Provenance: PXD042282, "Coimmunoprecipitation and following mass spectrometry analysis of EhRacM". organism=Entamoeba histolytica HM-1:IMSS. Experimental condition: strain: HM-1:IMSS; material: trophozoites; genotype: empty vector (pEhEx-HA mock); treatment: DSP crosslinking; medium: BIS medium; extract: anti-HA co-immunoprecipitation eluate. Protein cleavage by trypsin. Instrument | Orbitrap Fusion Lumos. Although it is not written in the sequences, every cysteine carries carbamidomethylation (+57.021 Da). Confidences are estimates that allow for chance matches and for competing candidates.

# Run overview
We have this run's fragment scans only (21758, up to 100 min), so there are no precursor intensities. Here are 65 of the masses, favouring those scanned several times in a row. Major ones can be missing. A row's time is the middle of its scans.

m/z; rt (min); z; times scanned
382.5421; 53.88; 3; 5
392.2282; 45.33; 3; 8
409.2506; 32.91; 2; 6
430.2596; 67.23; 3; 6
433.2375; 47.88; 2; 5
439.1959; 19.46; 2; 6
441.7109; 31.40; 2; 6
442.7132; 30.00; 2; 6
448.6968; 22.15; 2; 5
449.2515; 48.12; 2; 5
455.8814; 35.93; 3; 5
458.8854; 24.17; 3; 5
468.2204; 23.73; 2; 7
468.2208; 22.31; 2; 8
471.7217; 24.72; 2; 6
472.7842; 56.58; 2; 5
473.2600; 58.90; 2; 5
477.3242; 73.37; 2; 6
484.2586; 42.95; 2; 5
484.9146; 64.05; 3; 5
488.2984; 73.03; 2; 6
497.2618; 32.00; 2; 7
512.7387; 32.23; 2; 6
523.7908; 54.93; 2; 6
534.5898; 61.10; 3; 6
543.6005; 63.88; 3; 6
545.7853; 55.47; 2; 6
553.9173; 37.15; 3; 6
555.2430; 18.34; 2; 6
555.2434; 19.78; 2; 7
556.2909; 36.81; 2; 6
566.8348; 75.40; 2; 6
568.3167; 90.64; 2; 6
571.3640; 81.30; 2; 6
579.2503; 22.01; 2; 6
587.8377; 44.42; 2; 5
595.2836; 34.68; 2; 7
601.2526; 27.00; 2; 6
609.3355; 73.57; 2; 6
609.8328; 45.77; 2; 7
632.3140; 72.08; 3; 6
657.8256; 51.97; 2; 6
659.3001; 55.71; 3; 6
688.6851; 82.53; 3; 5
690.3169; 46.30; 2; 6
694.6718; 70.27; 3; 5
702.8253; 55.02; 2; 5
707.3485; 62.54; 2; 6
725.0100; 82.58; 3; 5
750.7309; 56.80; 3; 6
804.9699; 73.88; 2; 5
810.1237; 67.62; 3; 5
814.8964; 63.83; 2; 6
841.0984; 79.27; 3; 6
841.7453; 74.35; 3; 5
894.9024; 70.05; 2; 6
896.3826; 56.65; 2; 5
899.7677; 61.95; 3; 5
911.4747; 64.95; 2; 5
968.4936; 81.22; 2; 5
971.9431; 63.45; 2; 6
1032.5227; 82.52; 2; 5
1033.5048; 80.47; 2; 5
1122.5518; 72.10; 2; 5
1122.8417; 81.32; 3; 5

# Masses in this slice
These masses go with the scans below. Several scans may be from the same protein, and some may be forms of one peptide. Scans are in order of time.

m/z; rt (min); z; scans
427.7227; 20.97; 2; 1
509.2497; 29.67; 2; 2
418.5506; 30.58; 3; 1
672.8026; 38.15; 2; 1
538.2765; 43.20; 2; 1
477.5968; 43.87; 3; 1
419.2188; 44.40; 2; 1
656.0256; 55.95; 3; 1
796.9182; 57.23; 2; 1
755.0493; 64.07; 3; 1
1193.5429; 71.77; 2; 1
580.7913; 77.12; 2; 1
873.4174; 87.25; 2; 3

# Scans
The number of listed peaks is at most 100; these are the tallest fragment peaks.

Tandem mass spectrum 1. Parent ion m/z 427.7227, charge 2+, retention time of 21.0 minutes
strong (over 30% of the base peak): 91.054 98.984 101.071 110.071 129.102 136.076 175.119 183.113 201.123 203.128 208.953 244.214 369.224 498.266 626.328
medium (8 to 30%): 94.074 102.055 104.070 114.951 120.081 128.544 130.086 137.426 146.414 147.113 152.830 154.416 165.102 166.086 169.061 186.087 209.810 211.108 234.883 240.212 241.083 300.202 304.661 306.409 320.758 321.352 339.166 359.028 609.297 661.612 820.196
Peptide candidates:
#1 EVQEPPR	fairly high
Source protein: Long-chain-fatty-acid--CoA ligase, putative (EHI_185240, C4M3Z2)
Peak annotations: y_1 = 175.119; y_3 = 369.224; y_4 = 498.266; y_5 = 626.328; y_5-NH3 = 609.297; y_5-H2O++ = 304.661; b_2-H2O = 211.108; b_3-H2O = 339.166; a_1 = 102.055; a_2 = 201.123; imm. Q = 101.071

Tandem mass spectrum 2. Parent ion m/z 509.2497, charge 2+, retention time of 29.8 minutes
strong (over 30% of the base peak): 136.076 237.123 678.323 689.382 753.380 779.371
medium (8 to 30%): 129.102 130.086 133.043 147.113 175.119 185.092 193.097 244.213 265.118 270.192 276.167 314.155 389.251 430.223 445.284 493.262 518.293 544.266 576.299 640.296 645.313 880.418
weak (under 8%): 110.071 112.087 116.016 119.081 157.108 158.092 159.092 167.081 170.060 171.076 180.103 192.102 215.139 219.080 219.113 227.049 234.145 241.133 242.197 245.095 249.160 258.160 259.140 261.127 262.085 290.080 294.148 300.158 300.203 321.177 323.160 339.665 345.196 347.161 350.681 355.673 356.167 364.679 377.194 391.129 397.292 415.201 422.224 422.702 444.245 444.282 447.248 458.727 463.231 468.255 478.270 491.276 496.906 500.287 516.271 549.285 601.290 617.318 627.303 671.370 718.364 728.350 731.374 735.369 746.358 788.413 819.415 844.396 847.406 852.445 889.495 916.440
Peptide candidates:
#1 TYLM[Oxidation]ATSSK	high
Source protein: Long-chain-fatty-acid--CoA ligase, putative (EHI_185240, C4M3Z2)
Peak annotations: y_1 = 147.113; y_2 = 234.145; y_3 = 321.177; y_4 = 422.224; y_5 = 493.262; y_6 = 640.296; y_7 = 753.380; y_7++ = 377.194; y_8 = 916.440; y_8++ = 458.727; b_2 = 265.118; y_1-H2O = 129.102; y_1-NH3 = 130.086; y_6-CH4SO = 576.299; y_7-CH4SO = 689.382; y_7-H2O = 735.369; y_7-CH4SO++ = 345.196; y_8-CH4SO = 852.445; a_2 = 237.123; imm. Y = 136.076
Probable co-eluting peptide: RICNTTTCEITR, 3+, precursor 508.91. Ions: y_1 = 175.119; b_2 = 270.192; y_2 = 276.167; y_3 = 389.251; b_3 = 430.223; y_4 = 518.293; b_4 = 544.266; b_5 = 645.313; y_5 = 678.323; b_6 = 746.358; y_6 = 779.371; b_7 = 847.406; y_7 = 880.418

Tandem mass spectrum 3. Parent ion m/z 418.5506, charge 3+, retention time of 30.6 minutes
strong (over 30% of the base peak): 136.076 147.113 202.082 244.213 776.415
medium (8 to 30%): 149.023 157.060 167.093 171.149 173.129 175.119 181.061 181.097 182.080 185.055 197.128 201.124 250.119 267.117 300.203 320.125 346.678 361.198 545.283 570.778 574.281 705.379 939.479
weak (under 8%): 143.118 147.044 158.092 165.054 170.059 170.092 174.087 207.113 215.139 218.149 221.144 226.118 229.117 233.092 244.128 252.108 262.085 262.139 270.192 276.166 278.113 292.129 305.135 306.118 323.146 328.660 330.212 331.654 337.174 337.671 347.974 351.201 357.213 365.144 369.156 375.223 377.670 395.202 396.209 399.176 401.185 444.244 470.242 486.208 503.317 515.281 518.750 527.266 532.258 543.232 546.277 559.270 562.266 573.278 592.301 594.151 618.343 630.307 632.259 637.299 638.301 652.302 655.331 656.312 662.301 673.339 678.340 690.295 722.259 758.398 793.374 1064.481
Peptide candidates:
#1 ISNYASDKIDK	high
Source protein: Long-chain-fatty-acid--CoA ligase, putative (EHI_185240, C4M3Z2)
Peak annotations: y_1 = 147.113; y_2 = 262.139; y_3 = 375.223; y_4 = 503.317; y_5 = 618.343; y_6 = 705.379; y_7 = 776.415; y_8 = 939.479; y_8++ = 470.242; y_9++ = 527.266; y_10++ = 570.778; b_2 = 201.124; y_2-H2O = 244.128; y_3-H2O = 357.213; y_7-H2O = 758.398; y_9-NH3++ = 518.750; y_10-NH3++ = 562.266; a_2 = 173.129; SNY internal = 365.144; SDKI internal = 444.244; imm. Y = 136.076

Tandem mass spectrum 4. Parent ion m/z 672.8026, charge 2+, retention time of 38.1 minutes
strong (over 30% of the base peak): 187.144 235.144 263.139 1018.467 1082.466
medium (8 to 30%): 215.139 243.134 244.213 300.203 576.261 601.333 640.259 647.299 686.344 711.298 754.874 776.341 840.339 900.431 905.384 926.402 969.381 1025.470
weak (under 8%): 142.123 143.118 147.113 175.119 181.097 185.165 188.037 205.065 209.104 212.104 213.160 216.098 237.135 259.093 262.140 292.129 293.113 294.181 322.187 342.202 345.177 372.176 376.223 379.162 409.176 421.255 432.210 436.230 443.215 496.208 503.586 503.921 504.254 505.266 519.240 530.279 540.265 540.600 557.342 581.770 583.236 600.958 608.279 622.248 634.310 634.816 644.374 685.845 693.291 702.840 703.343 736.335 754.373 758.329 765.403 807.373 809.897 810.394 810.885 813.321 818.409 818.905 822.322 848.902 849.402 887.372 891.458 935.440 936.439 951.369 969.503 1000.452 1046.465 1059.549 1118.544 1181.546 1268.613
Peptide candidates:
#1 YVLEEAGSSM[Oxidation]DK	high
Source protein: Endoribonuclease L-PSP, putative (EHI_087570, C4LXT9)
Peak annotations: y_1 = 147.113; y_2 = 262.140; y_3 = 409.176; y_4 = 496.208; y_5 = 583.236; y_6 = 640.259; y_7 = 711.298; y_8 = 840.339; y_9 = 969.381; y_10 = 1082.466; y_11 = 1181.546; b_2 = 263.139; b_3 = 376.223; b_4 = 505.266; b_5 = 634.310; b_8 = 849.402; b_9 = 936.439; y_3-CH4SO = 345.177; y_4-CH4SO = 432.210; y_5-CH4SO = 519.240; y_6-CH4SO = 576.261; y_6-H2O = 622.248; y_7-CH4SO = 647.299; y_7-H2O = 693.291; y_8-CH4SO = 776.341; y_8-H2O = 822.322; y_9-CH4SO = 905.384; y_9-H2O = 951.369; y_10-CH4SO = 1018.467; a_2 = 235.144; VL-CO internal = 185.165; VL internal = 213.160; LE-CO internal = 215.139; AGS internal = 216.098; LE internal = 243.134; EE internal = 259.093; VLE internal = 342.202; LEE internal = 372.176; LEEA internal = 443.215

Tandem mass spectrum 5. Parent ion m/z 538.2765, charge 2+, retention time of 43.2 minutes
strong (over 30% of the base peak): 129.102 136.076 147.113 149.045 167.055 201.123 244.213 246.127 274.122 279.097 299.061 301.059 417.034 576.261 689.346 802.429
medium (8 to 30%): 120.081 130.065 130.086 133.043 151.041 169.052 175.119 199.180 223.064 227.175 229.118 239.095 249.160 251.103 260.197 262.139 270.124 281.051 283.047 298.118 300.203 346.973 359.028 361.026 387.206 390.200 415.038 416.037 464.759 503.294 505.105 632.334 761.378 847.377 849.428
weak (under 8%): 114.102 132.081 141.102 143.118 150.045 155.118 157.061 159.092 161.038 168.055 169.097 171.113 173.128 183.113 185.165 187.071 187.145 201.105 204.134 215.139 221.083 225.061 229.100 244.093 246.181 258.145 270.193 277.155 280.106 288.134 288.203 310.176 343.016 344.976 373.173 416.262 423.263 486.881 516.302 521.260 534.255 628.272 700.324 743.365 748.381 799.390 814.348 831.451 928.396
Peptide candidates:
#1 CIILGENEK	high
Source protein: Long-chain-fatty-acid--CoA ligase, putative (EHI_185240, C4M3Z2)
Peak annotations: y_1 = 147.113; y_3 = 390.200; y_5 = 576.261; y_6 = 689.346; y_7 = 802.429; b_2 = 274.122; b_3 = 387.206; y_1-H2O = 129.102; y_1-NH3 = 130.086; y_2-H2O = 258.145; y_3-NH3 = 373.173; a_1 = 133.043; a_2 = 246.127

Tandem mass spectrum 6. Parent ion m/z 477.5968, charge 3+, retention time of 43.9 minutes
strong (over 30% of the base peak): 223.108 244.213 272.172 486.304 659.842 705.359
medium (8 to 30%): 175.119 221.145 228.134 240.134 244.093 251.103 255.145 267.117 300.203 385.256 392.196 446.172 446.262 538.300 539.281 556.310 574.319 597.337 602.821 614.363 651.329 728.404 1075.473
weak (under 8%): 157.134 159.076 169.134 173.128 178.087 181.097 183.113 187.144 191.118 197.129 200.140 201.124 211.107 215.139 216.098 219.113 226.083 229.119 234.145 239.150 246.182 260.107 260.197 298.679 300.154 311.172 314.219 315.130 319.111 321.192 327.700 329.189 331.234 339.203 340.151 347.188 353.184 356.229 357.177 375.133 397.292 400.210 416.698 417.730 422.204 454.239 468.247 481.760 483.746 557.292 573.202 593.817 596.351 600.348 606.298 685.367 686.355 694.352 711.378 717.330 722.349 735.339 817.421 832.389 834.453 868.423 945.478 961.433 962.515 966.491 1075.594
Peptide candidates:
#1 QKVEAFNQTLPR	high
Source protein: Long-chain-fatty-acid--CoA ligase, putative (EHI_185240, C4M3Z2)
Peak annotations: y_1 = 175.119; y_2 = 272.172; y_3 = 385.256; y_4 = 486.304; y_5 = 614.363; y_6 = 728.404; b_3 = 356.229; b_5 = 556.310; b_7 = 817.421; b_8 = 945.478; y_2-NH3 = 255.145; y_5-H2O = 596.351; y_5-NH3 = 597.337; y_5-H2O++ = 298.679; y_6-NH3 = 711.378; b_2-H2O = 239.150; b_2-NH3 = 240.134; b_3-NH3 = 339.203; b_4-NH3 = 468.247; b_5-H2O = 538.300; b_5-NH3 = 539.281; b_6-H2O = 685.367; b_6-NH3 = 686.355; b_7-H2O++ = 400.210; VEA internal = 300.154
Probable co-eluting peptide: SYMQDALK, 2+, precursor 478.23. Ions: b_2 = 251.103; y_2 = 260.197; y_3 = 331.234; y_4 = 446.262; y_5 = 574.319; y_6 = 705.359; y_7 = 868.423

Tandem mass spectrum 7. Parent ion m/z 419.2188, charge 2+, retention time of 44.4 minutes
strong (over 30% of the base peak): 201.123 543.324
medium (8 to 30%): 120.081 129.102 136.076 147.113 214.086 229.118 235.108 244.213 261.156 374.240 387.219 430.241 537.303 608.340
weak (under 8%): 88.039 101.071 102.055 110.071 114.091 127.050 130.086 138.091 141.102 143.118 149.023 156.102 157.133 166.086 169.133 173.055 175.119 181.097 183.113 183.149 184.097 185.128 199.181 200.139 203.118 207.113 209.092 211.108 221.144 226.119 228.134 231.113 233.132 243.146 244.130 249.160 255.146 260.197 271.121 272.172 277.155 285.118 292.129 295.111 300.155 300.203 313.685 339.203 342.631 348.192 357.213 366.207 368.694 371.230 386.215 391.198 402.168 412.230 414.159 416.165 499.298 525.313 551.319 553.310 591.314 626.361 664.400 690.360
Peptide candidates:
#1 FM[Oxidation]LGTPR	high
Source protein: Long-chain-fatty-acid--CoA ligase, putative (EHI_185240, C4M3Z2)
Peak annotations: y_1 = 175.119; y_2 = 272.172; y_4 = 430.241; y_5 = 543.324; y_6 = 690.360; b_2 = 295.111; y_2-NH3 = 255.146; y_4-H2O = 412.230; y_4-NH3++ = 207.113; y_5-H2O = 525.313; y_6-CH4SO = 626.361; b_2-CH4SO = 231.113; precursor-CH4SO++ = 387.219; imm. F = 120.081

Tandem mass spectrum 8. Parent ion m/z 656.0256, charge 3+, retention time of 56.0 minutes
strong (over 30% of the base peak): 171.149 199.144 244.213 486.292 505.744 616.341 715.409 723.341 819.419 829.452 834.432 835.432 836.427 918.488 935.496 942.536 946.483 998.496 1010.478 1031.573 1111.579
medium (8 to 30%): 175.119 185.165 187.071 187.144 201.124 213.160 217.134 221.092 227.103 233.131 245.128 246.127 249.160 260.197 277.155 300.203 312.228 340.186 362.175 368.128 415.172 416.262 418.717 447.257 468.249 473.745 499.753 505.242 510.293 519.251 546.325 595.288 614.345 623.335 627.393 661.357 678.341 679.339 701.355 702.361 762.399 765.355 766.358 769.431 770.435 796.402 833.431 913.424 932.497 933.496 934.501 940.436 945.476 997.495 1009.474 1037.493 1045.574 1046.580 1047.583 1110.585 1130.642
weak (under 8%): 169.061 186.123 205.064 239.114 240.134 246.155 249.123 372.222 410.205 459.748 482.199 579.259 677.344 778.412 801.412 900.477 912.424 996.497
Peptide candidates:
#1 THENLQLVIVGTDVGKDK	high
Source protein: Long-chain-fatty-acid--CoA ligase, putative (EHI_185240, C4M3Z2)
Peak annotations: y_4 = 447.257; y_5 = 546.325; y_6 = 661.357; y_7 = 762.399; y_8 = 819.419; y_9 = 918.488; y_9++ = 459.748; y_10 = 1031.573; y_11 = 1130.642; b_2 = 239.114; b_4 = 482.199; b_5 = 595.288; b_6 = 723.341; b_6++ = 362.175; b_7 = 836.427; b_7++ = 418.717; b_8 = 935.496; b_8++ = 468.249; y_3-H2O = 372.222; y_8-H2O = 801.412; y_9-H2O = 900.477; b_7-NH3++ = 410.205; b_13-NH3++ = 702.361; VIV internal = 312.228
Probable co-eluting peptide: YGM[Oxidation]LNVEAGIAR, 2+, precursor 655.33. Ions: y_1 = 175.119; b_2 = 221.092; y_2 = 246.155; b_3 = 368.128; y_4 = 416.262; y_6 = 616.341; y_7 = 715.409; y_8 = 829.452; y_9 = 942.536

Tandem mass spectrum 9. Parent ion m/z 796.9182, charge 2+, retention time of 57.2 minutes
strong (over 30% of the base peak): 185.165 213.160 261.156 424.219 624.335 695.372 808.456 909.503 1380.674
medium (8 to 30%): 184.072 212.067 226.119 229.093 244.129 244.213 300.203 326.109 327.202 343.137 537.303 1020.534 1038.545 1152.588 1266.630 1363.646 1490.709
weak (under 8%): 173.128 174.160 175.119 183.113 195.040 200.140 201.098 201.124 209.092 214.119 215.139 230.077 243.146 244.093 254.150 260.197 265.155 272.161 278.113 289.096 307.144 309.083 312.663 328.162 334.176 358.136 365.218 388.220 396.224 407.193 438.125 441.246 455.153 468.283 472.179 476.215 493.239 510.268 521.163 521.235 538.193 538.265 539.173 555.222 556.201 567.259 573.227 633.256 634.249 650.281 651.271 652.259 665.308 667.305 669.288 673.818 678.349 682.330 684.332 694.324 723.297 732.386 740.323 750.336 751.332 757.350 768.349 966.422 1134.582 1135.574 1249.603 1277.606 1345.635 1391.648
Peptide candidates:
#1 LVNNNETLASLYNK	high
Source protein: Long-chain-fatty-acid--CoA ligase, putative (EHI_185240, C4M3Z2)
Peak annotations: y_2 = 261.156; y_3 = 424.219; y_4 = 537.303; y_5 = 624.335; y_6 = 695.372; y_7 = 808.456; y_8 = 909.503; y_9 = 1038.545; y_10 = 1152.588; y_11 = 1266.630; y_12 = 1380.674; b_2 = 213.160; b_3 = 327.202; b_4 = 441.246; b_6 = 684.332; y_2-H2O = 243.146; y_2-NH3 = 244.129; y_3-NH3 = 407.193; y_6-NH3 = 678.349; y_9-H2O = 1020.534; y_10-H2O = 1134.582; y_11-NH3 = 1249.603; y_12-NH3 = 1363.646; y_12-NH3++ = 682.330; b_5-NH3 = 538.265; b_6-NH3 = 667.305; b_7-NH3 = 768.349; a_2 = 185.165; SL-CO internal = 173.128; SL-H2O internal = 183.113; NN-CO internal = 201.098; SL internal = 201.124; VN internal = 214.119; TL internal = 215.139; NN internal = 229.093; NE internal = 244.093; LAS-H2O internal = 254.150; LAS internal = 272.161; YN internal = 278.113; VNN internal = 328.162; NNN internal = 343.137; NNE internal = 358.136; NNNE internal = 472.179

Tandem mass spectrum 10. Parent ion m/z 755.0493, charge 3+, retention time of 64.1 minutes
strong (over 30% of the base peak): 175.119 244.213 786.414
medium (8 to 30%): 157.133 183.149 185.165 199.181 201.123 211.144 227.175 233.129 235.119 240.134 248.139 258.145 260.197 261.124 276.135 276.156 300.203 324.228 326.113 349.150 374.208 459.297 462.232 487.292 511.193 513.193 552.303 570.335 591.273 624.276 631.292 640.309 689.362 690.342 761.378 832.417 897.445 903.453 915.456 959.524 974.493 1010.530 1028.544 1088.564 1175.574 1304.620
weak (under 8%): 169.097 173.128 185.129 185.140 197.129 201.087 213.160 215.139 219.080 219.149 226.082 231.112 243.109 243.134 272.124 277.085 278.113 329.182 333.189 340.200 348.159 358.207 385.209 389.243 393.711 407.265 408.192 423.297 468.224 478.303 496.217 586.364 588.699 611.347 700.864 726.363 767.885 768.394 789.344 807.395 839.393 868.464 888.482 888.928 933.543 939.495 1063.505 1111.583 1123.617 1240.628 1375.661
Peptide candidates:
#1 YPLIVTSNAEM[Oxidation]IEPHYIEK	high
Source protein: Long-chain-fatty-acid--CoA ligase, putative (EHI_185240, C4M3Z2)
Peak annotations: y_2 = 276.156; y_3 = 389.243; y_4 = 552.303; y_5 = 689.362; y_6 = 786.414; y_6++ = 393.711; y_7 = 915.456; y_8 = 1028.544; y_9 = 1175.574; y_10 = 1304.620; y_11 = 1375.661; y_14++ = 839.393; y_15++ = 888.928; b_2 = 261.124; b_3 = 374.208; b_4 = 487.292; b_5 = 586.364; b_8 = 888.482; b_9 = 959.524; b_10 = 1088.564; y_2-H2O = 258.145; y_7-H2O = 897.445; y_8-H2O = 1010.530; y_9-CH4SO = 1111.583; y_10-CH4SO = 1240.628; y_14-CH4SO++ = 807.395; a_2 = 233.129; a_4 = 459.297; PLI internal = 324.228; PLIV internal = 423.297; PHYIE internal = 640.309

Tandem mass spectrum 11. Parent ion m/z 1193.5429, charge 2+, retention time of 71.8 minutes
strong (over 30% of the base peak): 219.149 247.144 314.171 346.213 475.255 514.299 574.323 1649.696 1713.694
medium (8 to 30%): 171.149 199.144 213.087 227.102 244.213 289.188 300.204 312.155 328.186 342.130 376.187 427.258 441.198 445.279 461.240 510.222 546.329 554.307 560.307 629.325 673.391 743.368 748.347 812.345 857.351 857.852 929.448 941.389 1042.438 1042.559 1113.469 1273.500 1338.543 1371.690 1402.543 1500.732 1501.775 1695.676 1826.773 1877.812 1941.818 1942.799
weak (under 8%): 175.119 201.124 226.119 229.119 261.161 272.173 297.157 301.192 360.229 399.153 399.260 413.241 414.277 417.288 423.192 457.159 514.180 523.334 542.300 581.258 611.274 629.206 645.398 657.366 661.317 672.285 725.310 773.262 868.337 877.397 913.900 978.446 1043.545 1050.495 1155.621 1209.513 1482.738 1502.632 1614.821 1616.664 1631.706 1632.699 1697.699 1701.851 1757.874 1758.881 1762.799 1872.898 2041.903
Peptide candidates:
#1 FVVVDLPDVECATESNTSM[Oxidation]EK	high
Source protein: Long-chain-fatty-acid--CoA ligase, putative (EHI_185240, C4M3Z2)
Peak annotations: y_3 = 423.192; y_4 = 510.222; y_5 = 611.274; y_6 = 725.310; y_7 = 812.345; y_8 = 941.389; y_9 = 1042.438; y_10 = 1113.469; y_11 = 1273.500; y_12 = 1402.543; y_14 = 1616.664; y_15 = 1713.694; y_15++ = 857.351; y_16 = 1826.773; y_16++ = 913.900; y_17 = 1941.818; b_2 = 247.144; b_3 = 346.213; b_4 = 445.279; b_5 = 560.307; b_6 = 673.391; y_6-CH4SO = 661.317; y_7-CH4SO = 748.347; y_11-CH4SO = 1209.513; y_12-CH4SO = 1338.543; y_15-CH4SO = 1649.696; y_15-H2O = 1695.676; y_17-CH4SO = 1877.812; b_5-H2O = 542.300; a_2 = 219.149; a_4 = 417.288; a_6 = 645.398; PDV internal = 312.155; VVD internal = 314.171; VDL internal = 328.186; VVVD internal = 413.241; VVDL internal = 427.258; DLPD internal = 441.198; y_15++ isotope = 857.852

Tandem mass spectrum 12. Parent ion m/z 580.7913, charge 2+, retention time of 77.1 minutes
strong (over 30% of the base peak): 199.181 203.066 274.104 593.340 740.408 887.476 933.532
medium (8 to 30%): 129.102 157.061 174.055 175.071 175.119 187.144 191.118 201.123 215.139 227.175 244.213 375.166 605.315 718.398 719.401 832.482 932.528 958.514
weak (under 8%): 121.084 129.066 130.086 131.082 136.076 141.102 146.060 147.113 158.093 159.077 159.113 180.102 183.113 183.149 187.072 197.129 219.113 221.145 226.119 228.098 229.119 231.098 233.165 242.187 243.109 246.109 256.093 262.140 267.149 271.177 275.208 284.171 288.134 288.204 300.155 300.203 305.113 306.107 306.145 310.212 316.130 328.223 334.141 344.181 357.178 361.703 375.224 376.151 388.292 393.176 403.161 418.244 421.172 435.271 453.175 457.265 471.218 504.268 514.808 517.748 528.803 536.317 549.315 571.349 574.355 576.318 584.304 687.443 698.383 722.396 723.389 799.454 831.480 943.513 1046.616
Peptide candidates:
#1 SDAFFGTFLR	high
Source protein: Long-chain-fatty-acid--CoA ligase, putative (EHI_185240, C4M3Z2)
Peak annotations: y_1 = 175.119; y_2 = 288.204; y_3 = 435.271; y_4 = 536.317; y_5 = 593.340; y_6 = 740.408; y_7 = 887.476; y_8 = 958.514; b_2 = 203.066; b_3 = 274.104; b_4 = 421.172; y_1-NH3 = 158.093; y_2-NH3 = 271.177; y_3-NH3 = 418.244; y_5-NH3 = 576.318; y_6-H2O = 722.396; y_6-NH3 = 723.389; y_6-H2O++ = 361.703; b_3-H2O = 256.093; b_4-H2O = 403.161; a_2 = 175.071; a_3 = 246.109; a_4 = 393.176; GT-CO internal = 131.082; GT internal = 159.077; DA internal = 187.072; AF-CO internal = 191.118; AF internal = 219.113; FGT-H2O internal = 288.134; FGT internal = 306.145; DAF internal = 334.141
Probable co-eluting peptide: LLTLLTELDK, 2+, precursor 579.85. Ions: y_1 = 147.113; b_2 = 227.175; y_2 = 262.140; b_3 = 328.223; y_3 = 375.224; y_4 = 504.268; y_5 = 605.315; y_6 = 718.398; y_7 = 831.480; y_8 = 932.528

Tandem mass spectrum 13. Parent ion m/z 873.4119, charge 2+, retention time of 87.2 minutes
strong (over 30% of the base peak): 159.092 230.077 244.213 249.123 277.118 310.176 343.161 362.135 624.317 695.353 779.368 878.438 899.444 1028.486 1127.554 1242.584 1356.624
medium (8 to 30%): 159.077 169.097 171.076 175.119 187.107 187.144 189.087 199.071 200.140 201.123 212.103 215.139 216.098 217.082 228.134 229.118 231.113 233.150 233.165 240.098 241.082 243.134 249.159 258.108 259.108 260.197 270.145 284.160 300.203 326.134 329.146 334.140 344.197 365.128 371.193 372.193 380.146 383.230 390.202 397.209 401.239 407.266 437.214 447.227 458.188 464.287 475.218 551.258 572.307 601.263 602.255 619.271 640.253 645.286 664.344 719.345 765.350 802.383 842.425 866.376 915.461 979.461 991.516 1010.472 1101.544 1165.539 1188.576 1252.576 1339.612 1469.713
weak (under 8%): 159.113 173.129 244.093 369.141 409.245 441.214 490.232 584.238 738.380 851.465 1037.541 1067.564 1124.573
Peptide candidates:
#1 EFINDVEGFACGFLK	high
Source protein: Long-chain-fatty-acid--CoA ligase, putative (EHI_185240, C4M3Z2)
Peak annotations: y_2 = 260.197; y_3 = 407.266; y_4 = 464.287; y_5 = 624.317; y_6 = 695.353; y_7 = 842.425; y_8 = 899.444; y_9 = 1028.486; y_10 = 1127.554; y_11 = 1242.584; y_12 = 1356.624; y_13 = 1469.713; b_2 = 277.118; b_3 = 390.202; b_5 = 619.271; y_9-H2O = 1010.472; b_2-H2O = 259.108; b_3-H2O = 372.193; b_5-H2O = 601.263; a_2 = 249.123; NDV internal = 329.146; EGF internal = 334.140; IND internal = 343.161; CGF internal = 365.128; NDVE internal = 458.188; FIND internal = 490.232

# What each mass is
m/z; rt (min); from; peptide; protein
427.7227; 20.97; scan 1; EVQEPPR; Long-chain-fatty-acid--CoA ligase, putative (C4M3Z2)
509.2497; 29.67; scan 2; TYLM[Oxidation]ATSSK; Long-chain-fatty-acid--CoA ligase, putative (C4M3Z2)
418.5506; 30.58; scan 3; ISNYASDKIDK; Long-chain-fatty-acid--CoA ligase, putative (C4M3Z2)
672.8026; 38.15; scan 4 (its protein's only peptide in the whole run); YVLEEAGSSM[Oxidation]DK; Endoribonuclease L-PSP, putative (C4LXT9) (rests on one peptide)
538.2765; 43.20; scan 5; CIILGENEK; Long-chain-fatty-acid--CoA ligase, putative (C4M3Z2)
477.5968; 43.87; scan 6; QKVEAFNQTLPR; Long-chain-fatty-acid--CoA ligase, putative (C4M3Z2)
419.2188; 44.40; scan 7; FM[Oxidation]LGTPR; Long-chain-fatty-acid--CoA ligase, putative (C4M3Z2)
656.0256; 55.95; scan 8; THENLQLVIVGTDVGKDK; Long-chain-fatty-acid--CoA ligase, putative (C4M3Z2)
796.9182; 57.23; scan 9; LVNNNETLASLYNK; Long-chain-fatty-acid--CoA ligase, putative (C4M3Z2)
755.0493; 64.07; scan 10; YPLIVTSNAEM[Oxidation]IEPHYIEK; Long-chain-fatty-acid--CoA ligase, putative (C4M3Z2)
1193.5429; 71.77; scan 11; FVVVDLPDVECATESNTSM[Oxidation]EK; Long-chain-fatty-acid--CoA ligase, putative (C4M3Z2)
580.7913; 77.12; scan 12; SDAFFGTFLR; Long-chain-fatty-acid--CoA ligase, putative (C4M3Z2)
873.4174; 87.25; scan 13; EFINDVEGFACGFLK; Long-chain-fatty-acid--CoA ligase, putative (C4M3Z2)

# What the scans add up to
- Scans 1, 2, 3, 5, 6, 7, 8, 9, 10, 11, 12 and 13: 12 peptides of Long-chain-fatty-acid--CoA ligase, putative (EHI_185240, C4M3Z2). These scans cover residues 108-114, 145-158, 181-195, 265-282, 403-409, 414-424, 570-578, 594-612, 623-631, 660-681 and 688-708 of its 774 residues.